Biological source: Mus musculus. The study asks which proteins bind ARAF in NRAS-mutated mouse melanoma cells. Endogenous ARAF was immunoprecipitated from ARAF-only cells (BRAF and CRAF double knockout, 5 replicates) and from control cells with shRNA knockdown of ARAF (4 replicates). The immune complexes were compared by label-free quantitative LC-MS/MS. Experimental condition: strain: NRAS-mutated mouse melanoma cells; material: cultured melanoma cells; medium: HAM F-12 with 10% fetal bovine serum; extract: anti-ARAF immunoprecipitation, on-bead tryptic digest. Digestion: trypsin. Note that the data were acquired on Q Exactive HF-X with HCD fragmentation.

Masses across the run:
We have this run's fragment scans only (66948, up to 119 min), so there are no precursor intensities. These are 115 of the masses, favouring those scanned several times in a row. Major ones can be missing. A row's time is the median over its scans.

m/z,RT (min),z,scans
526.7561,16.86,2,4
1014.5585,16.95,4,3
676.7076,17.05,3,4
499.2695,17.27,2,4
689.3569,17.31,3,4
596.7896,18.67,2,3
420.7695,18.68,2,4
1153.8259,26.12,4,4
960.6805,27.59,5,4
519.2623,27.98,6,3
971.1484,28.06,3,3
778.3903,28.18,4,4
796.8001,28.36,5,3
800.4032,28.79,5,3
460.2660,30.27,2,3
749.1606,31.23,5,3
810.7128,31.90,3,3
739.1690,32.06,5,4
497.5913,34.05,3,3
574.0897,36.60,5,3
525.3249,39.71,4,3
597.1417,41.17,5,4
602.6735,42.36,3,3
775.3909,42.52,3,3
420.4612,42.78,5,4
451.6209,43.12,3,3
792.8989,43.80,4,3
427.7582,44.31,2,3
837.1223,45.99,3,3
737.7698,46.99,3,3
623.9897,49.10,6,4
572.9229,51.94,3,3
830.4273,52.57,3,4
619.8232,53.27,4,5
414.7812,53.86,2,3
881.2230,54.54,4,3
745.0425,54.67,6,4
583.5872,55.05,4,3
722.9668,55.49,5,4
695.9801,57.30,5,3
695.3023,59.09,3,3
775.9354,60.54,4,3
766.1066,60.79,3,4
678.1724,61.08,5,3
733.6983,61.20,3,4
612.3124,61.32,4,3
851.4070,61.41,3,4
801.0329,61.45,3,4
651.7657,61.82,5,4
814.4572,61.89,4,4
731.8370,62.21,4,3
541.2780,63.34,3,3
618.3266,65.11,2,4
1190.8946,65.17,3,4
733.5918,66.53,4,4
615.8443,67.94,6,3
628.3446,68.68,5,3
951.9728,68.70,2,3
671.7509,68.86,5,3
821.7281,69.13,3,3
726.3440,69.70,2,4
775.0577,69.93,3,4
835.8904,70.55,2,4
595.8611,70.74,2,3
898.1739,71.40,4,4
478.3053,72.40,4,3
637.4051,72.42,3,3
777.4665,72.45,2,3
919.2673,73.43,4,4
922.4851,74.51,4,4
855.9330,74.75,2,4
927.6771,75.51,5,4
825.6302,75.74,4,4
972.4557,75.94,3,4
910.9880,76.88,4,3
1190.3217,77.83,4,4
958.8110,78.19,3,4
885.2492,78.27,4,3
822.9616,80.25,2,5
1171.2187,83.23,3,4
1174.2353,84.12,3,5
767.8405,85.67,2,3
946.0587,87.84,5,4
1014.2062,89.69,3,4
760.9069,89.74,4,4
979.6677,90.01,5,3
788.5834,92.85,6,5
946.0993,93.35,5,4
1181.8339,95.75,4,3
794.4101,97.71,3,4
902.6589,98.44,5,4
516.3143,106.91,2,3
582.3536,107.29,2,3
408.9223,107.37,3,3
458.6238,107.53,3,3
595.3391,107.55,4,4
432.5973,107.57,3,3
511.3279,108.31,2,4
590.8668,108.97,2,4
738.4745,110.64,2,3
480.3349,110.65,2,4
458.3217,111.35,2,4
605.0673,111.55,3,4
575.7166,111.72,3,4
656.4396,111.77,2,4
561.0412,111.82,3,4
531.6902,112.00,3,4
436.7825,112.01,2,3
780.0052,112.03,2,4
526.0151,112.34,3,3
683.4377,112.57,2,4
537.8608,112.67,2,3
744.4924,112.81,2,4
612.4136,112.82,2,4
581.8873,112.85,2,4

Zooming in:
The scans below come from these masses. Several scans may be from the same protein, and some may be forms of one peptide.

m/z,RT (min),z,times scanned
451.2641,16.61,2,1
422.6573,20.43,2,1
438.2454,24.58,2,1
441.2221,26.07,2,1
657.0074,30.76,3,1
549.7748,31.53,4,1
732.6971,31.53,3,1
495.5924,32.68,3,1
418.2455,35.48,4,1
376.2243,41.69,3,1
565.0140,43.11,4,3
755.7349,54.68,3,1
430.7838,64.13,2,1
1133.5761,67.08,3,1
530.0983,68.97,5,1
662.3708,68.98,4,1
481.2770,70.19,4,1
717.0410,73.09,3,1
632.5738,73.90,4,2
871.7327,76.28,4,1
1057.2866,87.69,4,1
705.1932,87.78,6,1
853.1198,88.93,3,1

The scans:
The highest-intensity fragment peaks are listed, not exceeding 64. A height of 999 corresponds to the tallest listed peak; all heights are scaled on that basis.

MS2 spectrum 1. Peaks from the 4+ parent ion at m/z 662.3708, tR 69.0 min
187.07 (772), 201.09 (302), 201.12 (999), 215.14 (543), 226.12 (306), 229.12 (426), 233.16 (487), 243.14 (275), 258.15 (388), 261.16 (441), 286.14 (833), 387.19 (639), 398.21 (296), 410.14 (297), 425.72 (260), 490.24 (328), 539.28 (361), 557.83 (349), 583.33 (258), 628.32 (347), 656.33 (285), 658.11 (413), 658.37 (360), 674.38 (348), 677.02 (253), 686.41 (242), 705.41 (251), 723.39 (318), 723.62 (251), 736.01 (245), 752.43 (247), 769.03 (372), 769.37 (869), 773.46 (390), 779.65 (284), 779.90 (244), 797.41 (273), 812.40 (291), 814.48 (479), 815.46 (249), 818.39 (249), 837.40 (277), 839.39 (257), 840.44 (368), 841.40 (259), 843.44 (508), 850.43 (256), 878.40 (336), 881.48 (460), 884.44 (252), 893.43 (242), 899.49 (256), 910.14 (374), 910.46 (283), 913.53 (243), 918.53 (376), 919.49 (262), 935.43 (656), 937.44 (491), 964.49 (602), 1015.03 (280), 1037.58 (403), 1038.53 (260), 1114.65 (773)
Putative peptide: KADVDAIHEYLLLKGVEAVAIHGGK
Assignment confidence: 90%
Peak assignments: y9 881.48, y3 261.16, precursor-NH3++++ 658.11, y11 1037.58, b11++ 628.32, b9++ 490.24, y4 398.21, b8++ 425.72, y12++ 583.33, b8 850.43, y8 752.43

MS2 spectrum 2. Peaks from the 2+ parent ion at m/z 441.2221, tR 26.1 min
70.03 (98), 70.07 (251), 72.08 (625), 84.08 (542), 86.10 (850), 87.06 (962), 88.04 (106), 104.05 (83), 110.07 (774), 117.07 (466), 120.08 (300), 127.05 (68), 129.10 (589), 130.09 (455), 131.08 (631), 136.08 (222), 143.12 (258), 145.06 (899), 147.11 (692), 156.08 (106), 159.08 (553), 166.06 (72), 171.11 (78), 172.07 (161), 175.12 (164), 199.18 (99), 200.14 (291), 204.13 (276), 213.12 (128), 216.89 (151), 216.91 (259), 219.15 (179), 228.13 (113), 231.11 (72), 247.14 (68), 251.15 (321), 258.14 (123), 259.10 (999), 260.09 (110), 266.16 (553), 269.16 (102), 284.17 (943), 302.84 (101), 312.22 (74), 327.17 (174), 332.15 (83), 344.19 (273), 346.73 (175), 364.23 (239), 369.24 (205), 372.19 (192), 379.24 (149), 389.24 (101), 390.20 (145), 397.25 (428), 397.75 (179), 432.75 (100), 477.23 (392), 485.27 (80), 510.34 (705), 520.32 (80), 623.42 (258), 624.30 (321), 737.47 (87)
Putative peptide: SAVFSGEGK
Assignment confidence: 99%
Peak assignments: y1 147.11, a2 131.08, V immonium 72.08, y1-H2O 129.10, b2 159.08, K-NH3 immonium 84.08, y1-NH3 130.09, y5 477.23, y6 624.30, F immonium 120.08, y2 204.13, y4-H2O 372.19, y4 390.20, b3 258.14
Looks chimeric with: SGNILLHK, charge 2, m/z 441.26; its peaks: b2 145.06, b3 259.10, y2 284.17, y3 397.25, y4 510.34, y5 623.42, y6 737.47

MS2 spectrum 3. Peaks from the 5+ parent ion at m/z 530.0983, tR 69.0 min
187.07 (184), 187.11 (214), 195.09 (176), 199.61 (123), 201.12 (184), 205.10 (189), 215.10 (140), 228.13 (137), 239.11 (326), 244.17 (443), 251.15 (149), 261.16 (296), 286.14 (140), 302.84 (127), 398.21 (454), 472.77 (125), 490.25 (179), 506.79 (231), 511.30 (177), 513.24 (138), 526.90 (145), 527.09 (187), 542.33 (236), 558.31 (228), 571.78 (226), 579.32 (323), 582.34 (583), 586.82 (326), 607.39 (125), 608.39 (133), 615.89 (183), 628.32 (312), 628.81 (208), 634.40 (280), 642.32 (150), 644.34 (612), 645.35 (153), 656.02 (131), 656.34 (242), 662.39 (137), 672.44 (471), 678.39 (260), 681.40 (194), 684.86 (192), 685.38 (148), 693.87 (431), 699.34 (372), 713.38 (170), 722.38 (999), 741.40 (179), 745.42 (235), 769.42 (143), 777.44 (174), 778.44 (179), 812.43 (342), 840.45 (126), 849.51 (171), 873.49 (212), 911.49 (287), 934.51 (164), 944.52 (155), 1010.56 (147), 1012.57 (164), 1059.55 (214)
Same neutral mass as scan 1, in a different charge state and at about the same time. Shared peaks include scan 1's b9++, b11++, y3 and y4.
Putative peptide: KADVDAIHEYLLLKGVEAVAIHGGK
Assignment confidence: 90%
Peak assignments: y6 582.34, y4 398.21, b11++ 628.32, y3 261.16, b10++ 571.78, y2-NH3 187.11, y7 681.40, b12++ 684.86, b9++ 490.25, b13++ 741.40, y5 511.30, b7 713.38, a7 685.38, int ADV 286.14, b18+++ 656.02, y4++ 199.61

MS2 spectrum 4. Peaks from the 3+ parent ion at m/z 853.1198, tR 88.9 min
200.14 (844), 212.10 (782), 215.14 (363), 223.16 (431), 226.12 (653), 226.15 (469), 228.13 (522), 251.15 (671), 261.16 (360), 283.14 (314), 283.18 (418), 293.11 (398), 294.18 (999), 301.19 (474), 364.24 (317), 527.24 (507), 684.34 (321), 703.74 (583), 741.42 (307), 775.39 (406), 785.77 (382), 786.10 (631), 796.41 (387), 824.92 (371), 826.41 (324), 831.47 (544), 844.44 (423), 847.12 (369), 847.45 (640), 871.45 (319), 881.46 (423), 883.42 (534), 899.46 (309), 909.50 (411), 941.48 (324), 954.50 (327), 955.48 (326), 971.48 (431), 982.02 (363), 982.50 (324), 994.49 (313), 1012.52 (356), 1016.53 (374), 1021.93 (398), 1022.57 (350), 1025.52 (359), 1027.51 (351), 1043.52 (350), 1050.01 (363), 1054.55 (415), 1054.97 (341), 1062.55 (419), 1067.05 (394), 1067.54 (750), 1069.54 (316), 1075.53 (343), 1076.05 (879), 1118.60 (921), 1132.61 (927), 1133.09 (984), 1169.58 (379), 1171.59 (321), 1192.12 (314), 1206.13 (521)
Putative peptide: SDMDLRRTLFSNIVLSGGSTLFK
Assignment confidence: 90%
Peak assignments: y2 294.18, b21++ 1132.61, b20++ 1076.05, b20-NH3++ 1067.54, precursor-NH3+++ 847.45, y21+++ isotope 786.10, b22++ 1206.13, b15++ 881.46, y9 909.50, b13++ 775.39, b20-H2O++ 1067.05, y8 796.41, y21+++ 785.77, b19-H2O++ 1016.53, b14++ 824.92, precursor-H2O+++ 847.12, b18++ 982.02, b19++ 1025.52

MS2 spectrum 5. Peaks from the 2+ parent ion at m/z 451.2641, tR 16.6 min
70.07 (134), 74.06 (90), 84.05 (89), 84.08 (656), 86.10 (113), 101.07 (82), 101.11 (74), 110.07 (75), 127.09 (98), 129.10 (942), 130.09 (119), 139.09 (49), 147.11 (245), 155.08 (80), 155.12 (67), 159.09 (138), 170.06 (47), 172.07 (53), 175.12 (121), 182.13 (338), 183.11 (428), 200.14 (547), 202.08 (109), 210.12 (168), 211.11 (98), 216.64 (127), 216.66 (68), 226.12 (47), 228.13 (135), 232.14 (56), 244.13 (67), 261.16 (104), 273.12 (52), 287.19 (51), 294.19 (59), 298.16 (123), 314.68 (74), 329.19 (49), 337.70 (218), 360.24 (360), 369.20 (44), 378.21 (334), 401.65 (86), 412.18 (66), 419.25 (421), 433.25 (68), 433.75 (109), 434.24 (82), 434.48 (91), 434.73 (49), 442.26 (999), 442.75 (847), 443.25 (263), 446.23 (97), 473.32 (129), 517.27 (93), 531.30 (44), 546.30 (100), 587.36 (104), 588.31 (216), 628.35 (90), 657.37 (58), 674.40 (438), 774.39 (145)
Putative peptide: QVSNIGRK
Assignment confidence: 80%
Peak assignments: precursor-H2O++ 442.26, y1-H2O 129.10, precursor-NH3++ 442.75, K-NH3 immonium 84.08, a2 200.14, y6 674.40, y3 360.24, b7++ 378.21, y1 147.11, y6++ 337.70, b2-H2O 210.12, b2 228.13, y4 473.32, y1-NH3 130.09, L/I immonium 86.10, int SN 202.08, y5 587.36, b2-NH3 211.11, Q-NH3 immonium 84.05, a1 101.07, K immonium 101.11, b4-NH3 412.18, y5++ 294.19, y6-NH3 657.37, y6-NH3++ 329.19, b7-H2O++ 369.20

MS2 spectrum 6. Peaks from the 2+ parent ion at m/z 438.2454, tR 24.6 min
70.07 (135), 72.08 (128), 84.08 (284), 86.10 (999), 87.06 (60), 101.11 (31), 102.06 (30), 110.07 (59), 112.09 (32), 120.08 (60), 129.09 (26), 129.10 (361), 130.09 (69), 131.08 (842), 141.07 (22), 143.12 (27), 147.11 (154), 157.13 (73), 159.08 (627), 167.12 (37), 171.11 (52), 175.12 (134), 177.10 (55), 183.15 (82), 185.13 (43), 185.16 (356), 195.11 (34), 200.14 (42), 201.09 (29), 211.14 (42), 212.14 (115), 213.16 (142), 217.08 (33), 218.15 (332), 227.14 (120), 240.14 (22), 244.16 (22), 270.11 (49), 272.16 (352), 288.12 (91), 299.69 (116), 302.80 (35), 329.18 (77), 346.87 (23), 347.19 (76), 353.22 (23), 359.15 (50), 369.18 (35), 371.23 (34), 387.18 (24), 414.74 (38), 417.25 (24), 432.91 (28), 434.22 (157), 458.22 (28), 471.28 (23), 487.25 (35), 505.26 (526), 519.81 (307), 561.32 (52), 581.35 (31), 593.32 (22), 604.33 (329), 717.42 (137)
Putative peptide: SALVASEAK
Assignment confidence: 99%
Peak assignments: L/I immonium 86.10, a2 131.08, b2 159.08, y5 505.26, y1-H2O 129.10, int LV-CO 185.16, b3 272.16, y2 218.15, y6 604.33, K-NH3 immonium 84.08, y4 434.22, y1 147.11, int LV 213.16, y7 717.42, V immonium 72.08, int ASE 288.12, y3-H2O 329.18, y3 347.19, int AL-CO 157.13, y1-NH3 130.09, int VA 171.11, int ASEA 359.15, int ASE-H2O 270.11, int AL 185.13, y2-H2O 200.14, y5-H2O 487.25, b4 371.23, int SE 217.08, K immonium 101.11, E immonium 102.06, int EA 201.09, int VA-CO 143.12, int VASE 387.18, b4-H2O 353.22, a3 244.16, b2-H2O 141.07

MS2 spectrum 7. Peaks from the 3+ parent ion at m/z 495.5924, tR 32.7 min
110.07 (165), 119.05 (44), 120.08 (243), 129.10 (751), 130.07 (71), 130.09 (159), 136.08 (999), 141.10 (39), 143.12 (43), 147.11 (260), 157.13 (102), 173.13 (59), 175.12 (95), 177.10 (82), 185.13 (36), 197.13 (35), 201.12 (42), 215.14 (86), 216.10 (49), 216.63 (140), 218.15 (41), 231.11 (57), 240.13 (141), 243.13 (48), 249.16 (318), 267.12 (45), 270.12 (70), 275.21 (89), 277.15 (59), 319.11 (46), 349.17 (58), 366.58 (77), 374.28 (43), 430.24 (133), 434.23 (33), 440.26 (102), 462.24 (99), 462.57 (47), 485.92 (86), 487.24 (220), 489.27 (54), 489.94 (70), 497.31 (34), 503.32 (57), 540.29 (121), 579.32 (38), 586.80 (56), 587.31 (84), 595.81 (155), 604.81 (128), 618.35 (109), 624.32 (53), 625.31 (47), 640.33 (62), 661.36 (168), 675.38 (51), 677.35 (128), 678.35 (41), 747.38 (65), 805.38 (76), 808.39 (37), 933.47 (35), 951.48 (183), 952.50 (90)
Putative peptide: YLEKGFEDEVKK
Assignment confidence: 99%
Peak assignments: Y immonium 136.08, y1-H2O 129.10, a2 249.16, y1 147.11, F immonium 120.08, y8 951.48, y11++ 661.36, y1-NH3 130.09, y10-H2O++ 595.81, y10++ 604.81, y9++ 540.29, y5 618.35, y2 275.21, int LE-CO 215.14, y6 747.38, b2 277.15, y4 503.32, int LE 243.13, y3 374.28, y8-H2O 933.47

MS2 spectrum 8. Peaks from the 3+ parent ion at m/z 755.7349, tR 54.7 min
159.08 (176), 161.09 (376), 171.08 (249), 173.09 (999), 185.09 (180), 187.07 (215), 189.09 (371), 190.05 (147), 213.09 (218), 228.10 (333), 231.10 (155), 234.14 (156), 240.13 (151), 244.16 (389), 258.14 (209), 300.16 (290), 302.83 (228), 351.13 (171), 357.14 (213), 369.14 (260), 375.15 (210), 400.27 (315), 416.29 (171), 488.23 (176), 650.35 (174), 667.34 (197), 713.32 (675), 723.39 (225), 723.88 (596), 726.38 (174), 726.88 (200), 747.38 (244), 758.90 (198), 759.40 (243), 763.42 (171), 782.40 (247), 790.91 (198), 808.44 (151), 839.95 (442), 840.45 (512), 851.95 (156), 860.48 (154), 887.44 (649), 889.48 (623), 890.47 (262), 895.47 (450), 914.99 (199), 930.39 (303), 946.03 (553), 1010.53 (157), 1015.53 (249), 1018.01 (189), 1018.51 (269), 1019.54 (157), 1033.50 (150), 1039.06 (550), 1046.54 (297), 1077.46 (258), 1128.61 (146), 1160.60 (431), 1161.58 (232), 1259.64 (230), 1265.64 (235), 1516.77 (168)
Putative peptide: STGELVVQWHLKPVEQEAKS
Assignment confidence: 99%
Peak assignments: y8 887.44, y15++ 889.48, y16++ 946.03, y18++ 1039.06, y14++ 839.95, a2 161.09, b2 189.09, b3-H2O 228.10, int GEL 300.16, y9 1015.53, b2-H2O 171.08, b4-H2O 357.14, b4 375.15, y12++ isotope 726.88, b5 488.23, y12++ 726.38, y17++ 1010.53, y2 234.14, y10 1128.61

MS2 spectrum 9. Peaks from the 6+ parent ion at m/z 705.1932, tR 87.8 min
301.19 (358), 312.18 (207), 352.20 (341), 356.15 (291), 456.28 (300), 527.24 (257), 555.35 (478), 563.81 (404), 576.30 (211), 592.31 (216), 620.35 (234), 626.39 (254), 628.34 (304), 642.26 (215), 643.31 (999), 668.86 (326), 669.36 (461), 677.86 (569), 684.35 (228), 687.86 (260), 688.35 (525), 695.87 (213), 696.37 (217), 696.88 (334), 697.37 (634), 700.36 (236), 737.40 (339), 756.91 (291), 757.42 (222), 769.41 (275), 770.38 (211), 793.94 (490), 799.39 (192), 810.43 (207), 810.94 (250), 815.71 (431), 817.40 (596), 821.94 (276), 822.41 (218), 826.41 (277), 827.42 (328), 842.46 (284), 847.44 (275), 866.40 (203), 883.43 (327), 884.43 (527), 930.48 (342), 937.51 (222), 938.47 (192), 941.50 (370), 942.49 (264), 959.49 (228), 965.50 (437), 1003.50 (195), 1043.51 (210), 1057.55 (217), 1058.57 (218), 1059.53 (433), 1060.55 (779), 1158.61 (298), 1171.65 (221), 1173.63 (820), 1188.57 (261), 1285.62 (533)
Putative peptide: KDVLVATDVASKGLDFPAIQHVINYDMPEEIENYVHR
Assignment confidence: 90%
Peak assignments: y10++ 643.31, y6 817.40, y10 1285.62, y5 688.35, b5 555.35, y8 1059.53, y7 930.48, b4 456.28, b15++ 756.91, int PEE 356.15, b8 842.46, b16-NH3++ 821.94, y9 1188.57, b6 626.39, b26+++ 937.51, y2 312.18, y6-H2O 799.39

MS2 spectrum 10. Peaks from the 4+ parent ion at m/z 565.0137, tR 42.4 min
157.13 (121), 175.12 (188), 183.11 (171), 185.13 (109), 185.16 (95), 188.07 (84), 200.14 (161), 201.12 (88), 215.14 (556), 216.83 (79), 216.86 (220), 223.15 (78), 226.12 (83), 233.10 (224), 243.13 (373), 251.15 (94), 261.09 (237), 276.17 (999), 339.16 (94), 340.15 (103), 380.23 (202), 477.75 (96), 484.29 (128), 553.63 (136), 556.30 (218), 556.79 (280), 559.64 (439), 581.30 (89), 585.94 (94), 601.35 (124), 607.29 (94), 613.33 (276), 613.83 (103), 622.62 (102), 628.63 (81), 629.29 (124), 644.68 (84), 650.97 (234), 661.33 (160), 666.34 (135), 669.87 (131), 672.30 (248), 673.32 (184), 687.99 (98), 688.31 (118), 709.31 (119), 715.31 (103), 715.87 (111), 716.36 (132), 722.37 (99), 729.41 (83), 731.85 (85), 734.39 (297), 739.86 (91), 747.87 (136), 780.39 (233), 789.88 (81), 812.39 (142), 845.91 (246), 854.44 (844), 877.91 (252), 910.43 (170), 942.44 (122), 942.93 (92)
Putative peptide: LEMEMEAARHEHQVM[Oxidation]LMR
Assignment confidence: 65%
Alternative assignments: LEMEMEAARHEHQVMLM[Oxidation]R [25%]
Peak assignments (first sequence): a2 215.14, b2 243.13, y14++ 877.91, y16+++ 672.30, y14-CH4SO++ 845.91, y13-CH4SO++ 780.39, y1 175.12, y15-CH4SO++ 910.43, y13++ 812.39, y12++ 747.87, y5-CH4SO 601.35, y15++ 942.44, y12-CH4SO++ 715.87, y17+++ 715.31, y6-CH4SO 729.41, y15+++ 628.63

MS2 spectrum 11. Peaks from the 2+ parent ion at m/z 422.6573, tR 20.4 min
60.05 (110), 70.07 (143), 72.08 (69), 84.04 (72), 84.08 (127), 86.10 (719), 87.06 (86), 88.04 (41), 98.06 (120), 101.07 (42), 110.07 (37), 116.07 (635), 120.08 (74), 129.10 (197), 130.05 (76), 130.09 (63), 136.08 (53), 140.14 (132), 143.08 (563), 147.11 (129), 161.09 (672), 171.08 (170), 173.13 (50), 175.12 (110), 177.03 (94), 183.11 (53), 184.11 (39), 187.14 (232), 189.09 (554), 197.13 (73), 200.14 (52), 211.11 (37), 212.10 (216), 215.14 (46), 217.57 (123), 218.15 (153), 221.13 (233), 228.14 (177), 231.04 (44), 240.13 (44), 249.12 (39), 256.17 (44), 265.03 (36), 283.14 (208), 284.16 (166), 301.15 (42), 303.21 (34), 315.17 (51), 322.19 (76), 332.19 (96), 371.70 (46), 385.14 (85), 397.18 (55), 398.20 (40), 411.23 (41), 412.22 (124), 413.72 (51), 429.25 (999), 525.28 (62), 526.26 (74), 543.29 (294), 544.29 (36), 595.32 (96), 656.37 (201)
Putative peptide: none found

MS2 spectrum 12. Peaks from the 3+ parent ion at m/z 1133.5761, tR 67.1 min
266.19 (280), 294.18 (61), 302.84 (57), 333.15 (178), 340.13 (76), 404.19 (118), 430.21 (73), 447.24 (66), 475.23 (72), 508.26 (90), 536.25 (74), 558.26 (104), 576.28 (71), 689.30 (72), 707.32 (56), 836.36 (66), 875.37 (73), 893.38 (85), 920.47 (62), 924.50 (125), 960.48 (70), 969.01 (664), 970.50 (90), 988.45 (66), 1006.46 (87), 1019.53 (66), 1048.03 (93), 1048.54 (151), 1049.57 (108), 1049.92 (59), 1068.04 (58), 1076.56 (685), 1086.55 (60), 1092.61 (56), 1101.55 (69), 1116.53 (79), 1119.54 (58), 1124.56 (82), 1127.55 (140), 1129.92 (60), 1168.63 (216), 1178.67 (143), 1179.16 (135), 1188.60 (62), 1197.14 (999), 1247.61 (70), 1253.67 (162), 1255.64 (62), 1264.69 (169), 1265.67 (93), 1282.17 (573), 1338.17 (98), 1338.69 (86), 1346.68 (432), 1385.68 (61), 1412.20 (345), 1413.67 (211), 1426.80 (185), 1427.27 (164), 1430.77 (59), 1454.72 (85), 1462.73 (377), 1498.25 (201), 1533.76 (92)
Putative peptide: FGQAATMEGIGAIGGTPPAFNRPAPGAEFAPNKR
Assignment confidence: 90%
Peak assignments: y24++ 1197.14, y21++ 1076.56, y18++ 969.01, y26++ 1282.17, y27++ 1346.68, b16 1462.73, y28++ 1412.20, y23++ 1168.63, y30++ 1498.25, b3 333.15, y25++ 1253.67, y20++ isotope 1048.54, precursor-H2O+++ 1127.55, b4 404.19, b6-H2O 558.26, y27-NH3++ 1338.17, y20++ 1048.03, y31++ 1533.76, b10 1006.46, b9 893.38, b12-H2O 1116.53, int PAFN 430.21, b9-H2O 875.37, b7-H2O 689.30, b5 475.23, b6 576.28, b13 1247.61, y18-NH3++ 960.48, y19++ 1019.53, b10-H2O 988.45, b8 836.36, a5 447.24, y17++ 920.47, y24-NH3++ 1188.60, y10 1086.55, y21-NH3++ 1068.04, b7 707.32

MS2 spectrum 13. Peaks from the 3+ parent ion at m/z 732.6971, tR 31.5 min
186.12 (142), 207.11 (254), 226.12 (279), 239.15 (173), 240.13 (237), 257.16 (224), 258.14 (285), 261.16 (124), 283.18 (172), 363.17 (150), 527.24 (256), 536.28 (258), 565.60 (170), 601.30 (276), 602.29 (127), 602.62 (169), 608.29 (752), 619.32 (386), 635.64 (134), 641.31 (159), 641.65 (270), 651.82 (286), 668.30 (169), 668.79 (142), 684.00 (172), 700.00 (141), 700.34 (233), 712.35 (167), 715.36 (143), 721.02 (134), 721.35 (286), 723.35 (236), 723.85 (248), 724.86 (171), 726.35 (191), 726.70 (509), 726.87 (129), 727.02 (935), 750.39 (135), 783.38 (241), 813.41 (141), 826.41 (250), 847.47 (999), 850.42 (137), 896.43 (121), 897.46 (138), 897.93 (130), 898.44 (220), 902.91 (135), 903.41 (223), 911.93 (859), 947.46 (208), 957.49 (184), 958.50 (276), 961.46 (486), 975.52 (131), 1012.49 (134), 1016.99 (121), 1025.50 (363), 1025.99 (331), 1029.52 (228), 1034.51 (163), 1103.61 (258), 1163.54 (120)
Putative peptide: QEELRRMEELHNQEVQK
Assignment confidence: 85%
Peak assignments: precursor-NH3+++ 727.02, b14++ 911.93, precursor-H2O+++ 726.70, b15++ 961.46, b16++ 1025.50, y16-NH3++ 1025.99, y2-NH3 258.14, b12++ 783.38, y2-H2O 257.16, b14-NH3++ 903.41, b11++ 726.35, y16++ 1034.51, b14-H2O++ 902.91, b16-NH3++ 1016.99

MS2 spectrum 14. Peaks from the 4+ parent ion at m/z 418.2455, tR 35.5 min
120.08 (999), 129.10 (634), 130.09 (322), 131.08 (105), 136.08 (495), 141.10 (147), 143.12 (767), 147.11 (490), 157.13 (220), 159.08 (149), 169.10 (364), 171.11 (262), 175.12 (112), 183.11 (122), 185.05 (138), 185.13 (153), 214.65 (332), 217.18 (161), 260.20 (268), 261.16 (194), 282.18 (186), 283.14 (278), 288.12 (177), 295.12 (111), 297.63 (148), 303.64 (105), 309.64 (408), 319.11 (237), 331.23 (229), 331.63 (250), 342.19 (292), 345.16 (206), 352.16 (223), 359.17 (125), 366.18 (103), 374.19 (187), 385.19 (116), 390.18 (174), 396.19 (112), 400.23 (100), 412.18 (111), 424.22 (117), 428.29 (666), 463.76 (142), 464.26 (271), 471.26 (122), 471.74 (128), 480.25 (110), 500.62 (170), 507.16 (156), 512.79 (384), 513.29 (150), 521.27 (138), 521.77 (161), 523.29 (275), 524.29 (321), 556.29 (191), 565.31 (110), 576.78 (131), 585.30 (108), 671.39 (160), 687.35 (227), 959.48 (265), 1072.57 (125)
Putative peptide: AVSASKERGGVSLPALK
Assignment confidence: 90%
Peak assignments: a2 143.12, y4 428.29, y1-H2O 129.10, y1 147.11, y4++ 214.65, y1-NH3 130.09, y2 260.20, b2 171.11, y3 331.23, b12-H2O++ 556.29, int LPA 282.18, y15+++ 500.62, y13++ 671.39, b12++ 565.31

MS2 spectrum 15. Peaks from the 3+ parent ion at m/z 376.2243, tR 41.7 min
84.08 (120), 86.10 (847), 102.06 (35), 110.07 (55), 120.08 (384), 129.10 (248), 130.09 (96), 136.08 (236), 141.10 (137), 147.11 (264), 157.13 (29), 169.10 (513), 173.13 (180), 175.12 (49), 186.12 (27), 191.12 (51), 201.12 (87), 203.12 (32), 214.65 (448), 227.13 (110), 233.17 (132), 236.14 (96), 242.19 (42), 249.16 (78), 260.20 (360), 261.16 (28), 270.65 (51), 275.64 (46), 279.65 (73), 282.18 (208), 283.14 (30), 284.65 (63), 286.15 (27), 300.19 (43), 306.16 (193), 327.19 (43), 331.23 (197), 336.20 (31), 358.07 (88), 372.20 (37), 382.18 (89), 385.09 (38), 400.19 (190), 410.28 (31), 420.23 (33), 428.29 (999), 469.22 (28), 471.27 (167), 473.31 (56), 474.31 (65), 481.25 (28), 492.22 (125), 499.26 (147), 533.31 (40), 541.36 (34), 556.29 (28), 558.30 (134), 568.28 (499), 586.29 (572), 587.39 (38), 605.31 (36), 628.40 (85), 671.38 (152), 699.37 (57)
Relative to scan 14, this peptide measures about 543.30 Da lighter. Shared peaks include that scan's y1, y2, y3, y4 and y4++.
Putative peptide: ERGGVSLPALK
Assignment confidence: 99%
Peak assignments: y4 428.29, L/I immonium 86.10, b6 586.29, int PA 169.10, b6-H2O 568.28, y4++ 214.65, y2 260.20, y1 147.11, y1-H2O 129.10, int LPA 282.18, y3 331.23, b4 400.19, int SL-CO 173.13, a5 471.27, a7 671.38, b5 499.26, int PA-CO 141.10, a6 558.30, K-NH3 immonium 84.08, y1-NH3 130.09, b4-H2O 382.18, int SL 201.12, y6 628.40, b6-H2O++ 284.65, b7 699.37, int VSL 300.19, y2-H2O 242.19, a4 372.20, a1 102.06, y5 541.36, y4-H2O 410.28, b5-H2O 481.25, b2 286.15

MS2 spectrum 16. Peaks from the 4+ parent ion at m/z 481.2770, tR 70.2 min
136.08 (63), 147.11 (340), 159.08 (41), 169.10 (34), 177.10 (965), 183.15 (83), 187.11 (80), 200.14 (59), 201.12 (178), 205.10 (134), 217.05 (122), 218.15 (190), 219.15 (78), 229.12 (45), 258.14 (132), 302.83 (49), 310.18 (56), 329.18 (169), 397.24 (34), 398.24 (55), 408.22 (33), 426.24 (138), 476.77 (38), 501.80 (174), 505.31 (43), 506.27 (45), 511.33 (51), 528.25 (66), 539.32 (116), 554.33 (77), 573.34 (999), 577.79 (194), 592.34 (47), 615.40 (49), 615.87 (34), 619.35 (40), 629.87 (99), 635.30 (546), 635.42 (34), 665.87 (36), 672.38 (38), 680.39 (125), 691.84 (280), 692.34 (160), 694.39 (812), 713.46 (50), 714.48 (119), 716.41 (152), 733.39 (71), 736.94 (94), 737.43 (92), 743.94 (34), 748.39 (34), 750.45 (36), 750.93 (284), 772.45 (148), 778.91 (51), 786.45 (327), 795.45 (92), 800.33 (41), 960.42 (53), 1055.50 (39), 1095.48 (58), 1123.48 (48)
Putative peptide: GFGFIRLETRTLAEIAK
Assignment confidence: 90%
Peak assignments: y15+++ 573.34, a2 177.10, y1 147.11, y2 218.15, y2-NH3 201.12, y9++ 501.80, b2 205.10, y14+++ 554.33, y2-H2O 200.14, y13+++ 505.31, precursor-H2O++++ 476.77

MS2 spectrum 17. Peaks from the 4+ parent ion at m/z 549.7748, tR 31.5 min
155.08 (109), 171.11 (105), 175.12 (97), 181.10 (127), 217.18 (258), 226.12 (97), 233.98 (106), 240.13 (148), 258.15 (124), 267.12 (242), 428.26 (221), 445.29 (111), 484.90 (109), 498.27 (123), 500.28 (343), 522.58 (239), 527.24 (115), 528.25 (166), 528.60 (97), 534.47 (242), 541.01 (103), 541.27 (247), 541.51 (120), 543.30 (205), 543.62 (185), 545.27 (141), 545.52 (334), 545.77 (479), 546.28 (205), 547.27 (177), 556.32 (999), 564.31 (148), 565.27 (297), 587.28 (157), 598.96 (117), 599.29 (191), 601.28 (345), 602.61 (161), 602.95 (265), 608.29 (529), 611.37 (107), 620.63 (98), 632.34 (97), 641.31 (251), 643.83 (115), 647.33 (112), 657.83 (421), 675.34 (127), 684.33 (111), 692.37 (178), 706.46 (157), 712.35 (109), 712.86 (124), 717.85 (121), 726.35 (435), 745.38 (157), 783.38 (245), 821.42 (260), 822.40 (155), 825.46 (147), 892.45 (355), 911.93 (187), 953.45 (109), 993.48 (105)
Same neutral mass as scan 13, in a different charge state and at about the same time. Shared peaks include scan 13's b11++, b12++ and b14++.
Putative peptide: QEELRRMEELHNQEVQK
Assignment confidence: 90%
Peak assignments: b14+++ 608.29, precursor-NH3++++ isotope 545.77, b11++ 726.35, b10++ 657.83, b9++ 601.28, precursor-NH3++++ 545.52, b13+++ 565.27, b15+++ 641.31, b12++ 783.38, b12+++ 522.58, b14++ 911.93, b8-NH3++ 528.25, y6 745.38, precursor-H2O++++ 545.27, y2-NH3 258.15, y8++ 498.27, b11-NH3++ 717.85, y11-NH3++ 684.33

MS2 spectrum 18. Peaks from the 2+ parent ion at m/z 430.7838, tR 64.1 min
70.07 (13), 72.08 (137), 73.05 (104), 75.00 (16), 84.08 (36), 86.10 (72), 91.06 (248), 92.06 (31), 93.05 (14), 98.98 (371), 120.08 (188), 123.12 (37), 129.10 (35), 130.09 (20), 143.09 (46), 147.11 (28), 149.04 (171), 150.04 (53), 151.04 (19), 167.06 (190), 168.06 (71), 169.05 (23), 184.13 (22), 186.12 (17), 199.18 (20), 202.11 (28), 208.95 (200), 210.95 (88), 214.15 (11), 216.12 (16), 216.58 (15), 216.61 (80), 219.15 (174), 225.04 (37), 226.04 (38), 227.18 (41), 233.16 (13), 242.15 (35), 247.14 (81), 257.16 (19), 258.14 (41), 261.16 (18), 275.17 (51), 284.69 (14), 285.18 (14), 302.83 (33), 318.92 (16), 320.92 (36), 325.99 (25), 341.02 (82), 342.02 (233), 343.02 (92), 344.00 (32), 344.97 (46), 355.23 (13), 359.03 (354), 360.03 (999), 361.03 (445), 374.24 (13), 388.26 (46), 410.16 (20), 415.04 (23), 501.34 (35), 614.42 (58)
Putative peptide: VFLLLQK
Assignment confidence: 95%
Peak assignments: F immonium 120.08, a2 219.15, V immonium 72.08, b2 247.14, L/I immonium 86.10, y5 614.42, y2 275.17, y3 388.26, y2-NH3 258.14, K-NH3 immonium 84.08, y1-H2O 129.10, y4 501.34, y1 147.11, y1-NH3 130.09, y2-H2O 257.16

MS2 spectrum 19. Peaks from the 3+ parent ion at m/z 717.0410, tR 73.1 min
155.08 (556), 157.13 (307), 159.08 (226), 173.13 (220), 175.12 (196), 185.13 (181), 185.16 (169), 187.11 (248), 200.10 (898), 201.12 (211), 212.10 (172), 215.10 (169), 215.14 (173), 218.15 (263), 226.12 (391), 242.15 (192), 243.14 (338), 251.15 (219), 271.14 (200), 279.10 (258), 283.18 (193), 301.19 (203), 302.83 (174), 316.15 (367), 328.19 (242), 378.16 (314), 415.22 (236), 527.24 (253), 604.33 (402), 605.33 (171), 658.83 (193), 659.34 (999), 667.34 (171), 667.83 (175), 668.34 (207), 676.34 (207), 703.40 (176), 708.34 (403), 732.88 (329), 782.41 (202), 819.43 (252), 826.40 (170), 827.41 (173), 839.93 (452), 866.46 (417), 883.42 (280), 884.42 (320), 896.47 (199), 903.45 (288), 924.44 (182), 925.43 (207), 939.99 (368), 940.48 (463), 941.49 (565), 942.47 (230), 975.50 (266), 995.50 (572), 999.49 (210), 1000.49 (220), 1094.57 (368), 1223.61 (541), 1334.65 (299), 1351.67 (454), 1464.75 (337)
Putative peptide: AGAASLDVIQEVEYVKEEAK
Assignment confidence: 99%
Peak assignments: b3 200.10, y8 995.50, y10 1223.61, y16++ isotope 940.48, y11 1351.67, y14++ 839.93, y7 866.46, y5 604.33, y16++ 939.99, y9 1094.57, int SLD 316.15, a4 243.14, y12 1464.75, y12++ 732.88, y11-NH3 1334.65, y17++ 975.50, y2 218.15, int LDV 328.19, int SLDV 415.22, y2-NH3 201.12, y11++ 676.34, y11-NH3++ isotope 668.34, y13++ 782.41, b4 271.14, y15++ 896.47, y6 703.40, y11-NH3++ 667.83, b8-H2O 667.34

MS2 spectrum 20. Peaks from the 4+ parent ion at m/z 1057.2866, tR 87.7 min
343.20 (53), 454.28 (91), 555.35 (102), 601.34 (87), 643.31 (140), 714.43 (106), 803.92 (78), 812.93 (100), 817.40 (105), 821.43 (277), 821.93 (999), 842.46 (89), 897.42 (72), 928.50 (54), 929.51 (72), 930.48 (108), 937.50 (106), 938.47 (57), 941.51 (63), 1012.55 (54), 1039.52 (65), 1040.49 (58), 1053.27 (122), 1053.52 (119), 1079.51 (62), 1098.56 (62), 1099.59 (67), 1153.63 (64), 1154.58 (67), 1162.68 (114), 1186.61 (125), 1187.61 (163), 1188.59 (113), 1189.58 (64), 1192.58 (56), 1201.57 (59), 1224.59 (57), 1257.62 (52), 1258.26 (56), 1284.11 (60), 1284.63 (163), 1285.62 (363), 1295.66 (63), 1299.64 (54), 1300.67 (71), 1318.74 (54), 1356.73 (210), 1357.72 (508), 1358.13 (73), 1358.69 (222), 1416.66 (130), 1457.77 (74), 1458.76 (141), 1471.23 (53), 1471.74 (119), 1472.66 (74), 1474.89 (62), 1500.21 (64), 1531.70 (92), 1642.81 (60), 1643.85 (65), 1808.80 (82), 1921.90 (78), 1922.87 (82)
Same neutral mass as scan 9, in a different charge state and at about the same time. The peaks in common include that scan's b5, b8, b26+++, y6, y7, y10 and y10++.
Putative peptide: KDVLVATDVASKGLDFPAIQHVINYDMPEEIENYVHR
Assignment confidence: 90%
Peak assignments: b16-NH3++ 821.93, y10 1285.62, b16-H2O++ 821.43, y10++ 643.31, y11 1416.66, y24++ 1471.74, y7 930.48, b26+++ 937.50, y6 817.40, b5 555.35, y12 1531.70, b8 842.46, y14 1808.80, y15 1921.90, b11 1099.59, y25++ 1500.21, b9 941.51, y17++ 1079.51, y21++ 1284.11, y32+++ 1224.59, b27++ 1471.23, b3 343.20, y33+++ 1257.62

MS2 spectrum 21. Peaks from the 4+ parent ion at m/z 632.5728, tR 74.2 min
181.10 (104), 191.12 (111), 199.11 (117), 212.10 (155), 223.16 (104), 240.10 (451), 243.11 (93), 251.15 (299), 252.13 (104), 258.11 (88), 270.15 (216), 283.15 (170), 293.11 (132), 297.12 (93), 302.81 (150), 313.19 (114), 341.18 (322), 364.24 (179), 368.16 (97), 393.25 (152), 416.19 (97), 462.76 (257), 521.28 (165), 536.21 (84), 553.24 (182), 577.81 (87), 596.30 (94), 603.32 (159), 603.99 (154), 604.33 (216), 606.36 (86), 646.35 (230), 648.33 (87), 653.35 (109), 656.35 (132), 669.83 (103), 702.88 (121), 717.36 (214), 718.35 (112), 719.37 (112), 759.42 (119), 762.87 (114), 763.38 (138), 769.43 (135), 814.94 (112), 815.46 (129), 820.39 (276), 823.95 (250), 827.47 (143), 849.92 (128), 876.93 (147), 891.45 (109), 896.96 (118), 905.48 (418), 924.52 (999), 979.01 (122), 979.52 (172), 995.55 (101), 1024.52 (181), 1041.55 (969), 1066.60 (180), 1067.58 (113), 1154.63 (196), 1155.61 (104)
Putative peptide: EQQNAFYEILHLPNLREEQR
Assignment confidence: 75%
Peak assignments: y8 1041.55, b2-H2O 240.10, y14++ 905.48, y13++ 823.95, y10++ 646.35, y14+++ isotope 604.33, y5 717.36, y9 1154.63, b5-H2O 553.24, y8-NH3 1024.52, int ILH 364.24, y15++ isotope 979.52, y8++ 521.28, y14+++ 603.99, b16+++ 656.35, y15++ 979.01, y11++ 702.88, y12++ 759.42, b15-H2O++ 896.96, y13-H2O++ 814.94, b3-H2O 368.16, b2 258.11, y9++ 577.81

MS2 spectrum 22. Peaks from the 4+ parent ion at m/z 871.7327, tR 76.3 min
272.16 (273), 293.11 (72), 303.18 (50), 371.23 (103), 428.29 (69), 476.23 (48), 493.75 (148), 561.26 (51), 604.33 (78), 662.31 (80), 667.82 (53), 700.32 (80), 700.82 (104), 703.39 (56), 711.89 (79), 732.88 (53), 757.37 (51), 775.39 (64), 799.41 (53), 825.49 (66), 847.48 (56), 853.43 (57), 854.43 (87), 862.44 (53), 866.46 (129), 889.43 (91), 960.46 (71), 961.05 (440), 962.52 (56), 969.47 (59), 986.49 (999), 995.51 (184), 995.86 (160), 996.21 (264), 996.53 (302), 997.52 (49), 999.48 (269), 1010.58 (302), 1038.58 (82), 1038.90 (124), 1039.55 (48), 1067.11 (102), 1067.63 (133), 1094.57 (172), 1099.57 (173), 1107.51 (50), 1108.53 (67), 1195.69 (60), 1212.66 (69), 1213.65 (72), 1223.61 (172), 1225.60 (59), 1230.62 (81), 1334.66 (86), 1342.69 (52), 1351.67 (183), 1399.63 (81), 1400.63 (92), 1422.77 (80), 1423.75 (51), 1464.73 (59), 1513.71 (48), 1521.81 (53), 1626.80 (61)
Compared with scan 19, this peptide measures about 1334.80 Da heavier. Recurring here: scan 19's y6, y7, y8, y9, y10, y11, y12 and y12++.
Putative peptide: SALVKPVTINVGRAGAASLDVIQEVEYVKEEAK
Assignment confidence: 90%
Peak assignments: b20++ 961.05, b21++ 1010.58, b3 272.16, y8 995.51, y11 1351.67, y10 1223.61, y9 1094.57, y28+++ 995.86, y7 866.46, b4 371.23, b22++ 1067.11, y11-NH3 1334.66, y29+++ 1038.58, y5 604.33, b24++ 1195.69, y12 1464.73, y6 703.39, y12++ 732.88, y11-NH3++ 667.82, y4 476.23, y19++ 1039.55

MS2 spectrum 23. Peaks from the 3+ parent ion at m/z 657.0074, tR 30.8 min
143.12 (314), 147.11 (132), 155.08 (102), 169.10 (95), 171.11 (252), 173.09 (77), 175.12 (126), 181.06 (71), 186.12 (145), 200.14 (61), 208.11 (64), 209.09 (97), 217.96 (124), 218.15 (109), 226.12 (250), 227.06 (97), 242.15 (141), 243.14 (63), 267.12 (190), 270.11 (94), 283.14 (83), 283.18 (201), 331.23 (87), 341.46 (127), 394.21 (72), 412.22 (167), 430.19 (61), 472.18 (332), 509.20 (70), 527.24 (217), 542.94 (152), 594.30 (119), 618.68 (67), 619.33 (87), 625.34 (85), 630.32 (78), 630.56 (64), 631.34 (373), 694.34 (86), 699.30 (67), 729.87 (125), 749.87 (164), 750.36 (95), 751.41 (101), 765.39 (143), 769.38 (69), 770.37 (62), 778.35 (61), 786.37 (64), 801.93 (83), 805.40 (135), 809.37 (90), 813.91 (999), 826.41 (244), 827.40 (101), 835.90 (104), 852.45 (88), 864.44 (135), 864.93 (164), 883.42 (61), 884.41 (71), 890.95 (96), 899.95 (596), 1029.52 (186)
Putative peptide: AVATPAAAAAEEERQAREK
Assignment confidence: 99%
Peak assignments: y15++ 813.91, y17++ 899.95, a2 143.12, b2 171.11, y14++ 765.39, b3 242.15, y15-NH3++ 805.40, y16++ 864.44, y1 147.11, y13++ 729.87, y17-H2O++ 890.95, y12++ 694.34, b16++ 769.38, y4-H2O++ 243.14

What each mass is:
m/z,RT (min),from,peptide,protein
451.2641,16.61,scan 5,QVSNIGRK (uncertain),"Ddx41, if the peptide is right"
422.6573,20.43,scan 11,no label,-
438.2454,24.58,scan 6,SALVASEAK,Git2
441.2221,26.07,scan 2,SAVFSGEGK,Plekha6
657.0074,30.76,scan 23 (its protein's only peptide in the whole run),AVATPAAAAAEEERQAREK,Slc7a5 (rests on one peptide)
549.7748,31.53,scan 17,QEELRRMEELHNQEVQK,Nono
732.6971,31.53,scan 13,QEELRRMEELHNQEVQK,Nono
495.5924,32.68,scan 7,YLEKGFEDEVKK,Bzw1
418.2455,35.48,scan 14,AVSASKERGGVSLPALK,H1-5
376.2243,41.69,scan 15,ERGGVSLPALK,H1-5
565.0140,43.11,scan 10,LEMEMEAARHEHQVM[Oxidation]LMR (site uncertain),Nono
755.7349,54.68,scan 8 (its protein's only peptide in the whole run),STGELVVQWHLKPVEQEAKS,Mrpl30 (rests on one peptide)
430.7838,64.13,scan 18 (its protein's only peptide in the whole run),VFLLLQK,Cdk19 (rests on one peptide)
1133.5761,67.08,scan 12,FGQAATMEGIGAIGGTPPAFNRPAPGAEFAPNKR,Nono
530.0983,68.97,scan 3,KADVDAIHEYLLLKGVEAVAIHGGK,Ddx41
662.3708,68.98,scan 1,KADVDAIHEYLLLKGVEAVAIHGGK,Ddx41
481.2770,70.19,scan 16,GFGFIRLETRTLAEIAK,Nono
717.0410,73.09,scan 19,AGAASLDVIQEVEYVKEEAK,Ddx41
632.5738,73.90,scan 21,EQQNAFYEILHLPNLREEQR (uncertain),-
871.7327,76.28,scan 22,SALVKPVTINVGRAGAASLDVIQEVEYVKEEAK,Ddx41
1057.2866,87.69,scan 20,KDVLVATDVASKGLDFPAIQHVINYDMPEEIENYVHR,Ddx41
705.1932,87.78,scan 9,KDVLVATDVASKGLDFPAIQHVINYDMPEEIENYVHR,Ddx41
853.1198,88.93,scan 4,SDMDLRRTLFSNIVLSGGSTLFK,Actr1a (or a close relative)

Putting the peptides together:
- Scans 1, 3, 9, 19, 20 and 22: 4 peptides of Probable ATP-dependent RNA helicase DDX41 (Ddx41, Q91VN6). These scans cover residues 388-420, 442-466 and 483-519 of its 622 residues. Scan 5 may belong here too.
- Scans 10, 12, 13, 16 and 17: 4 peptides of Non-POU domain-containing octamer-binding protein (Nono, Q99K48). These scans cover residues 112-128, 298-315, 322-338 and 437-470 of its 473 residues.
- Scans 14 and 15: 2 peptides of Histone H1.5 (H1-5, P43276). These scans cover residues 47-63 of its 223 residues.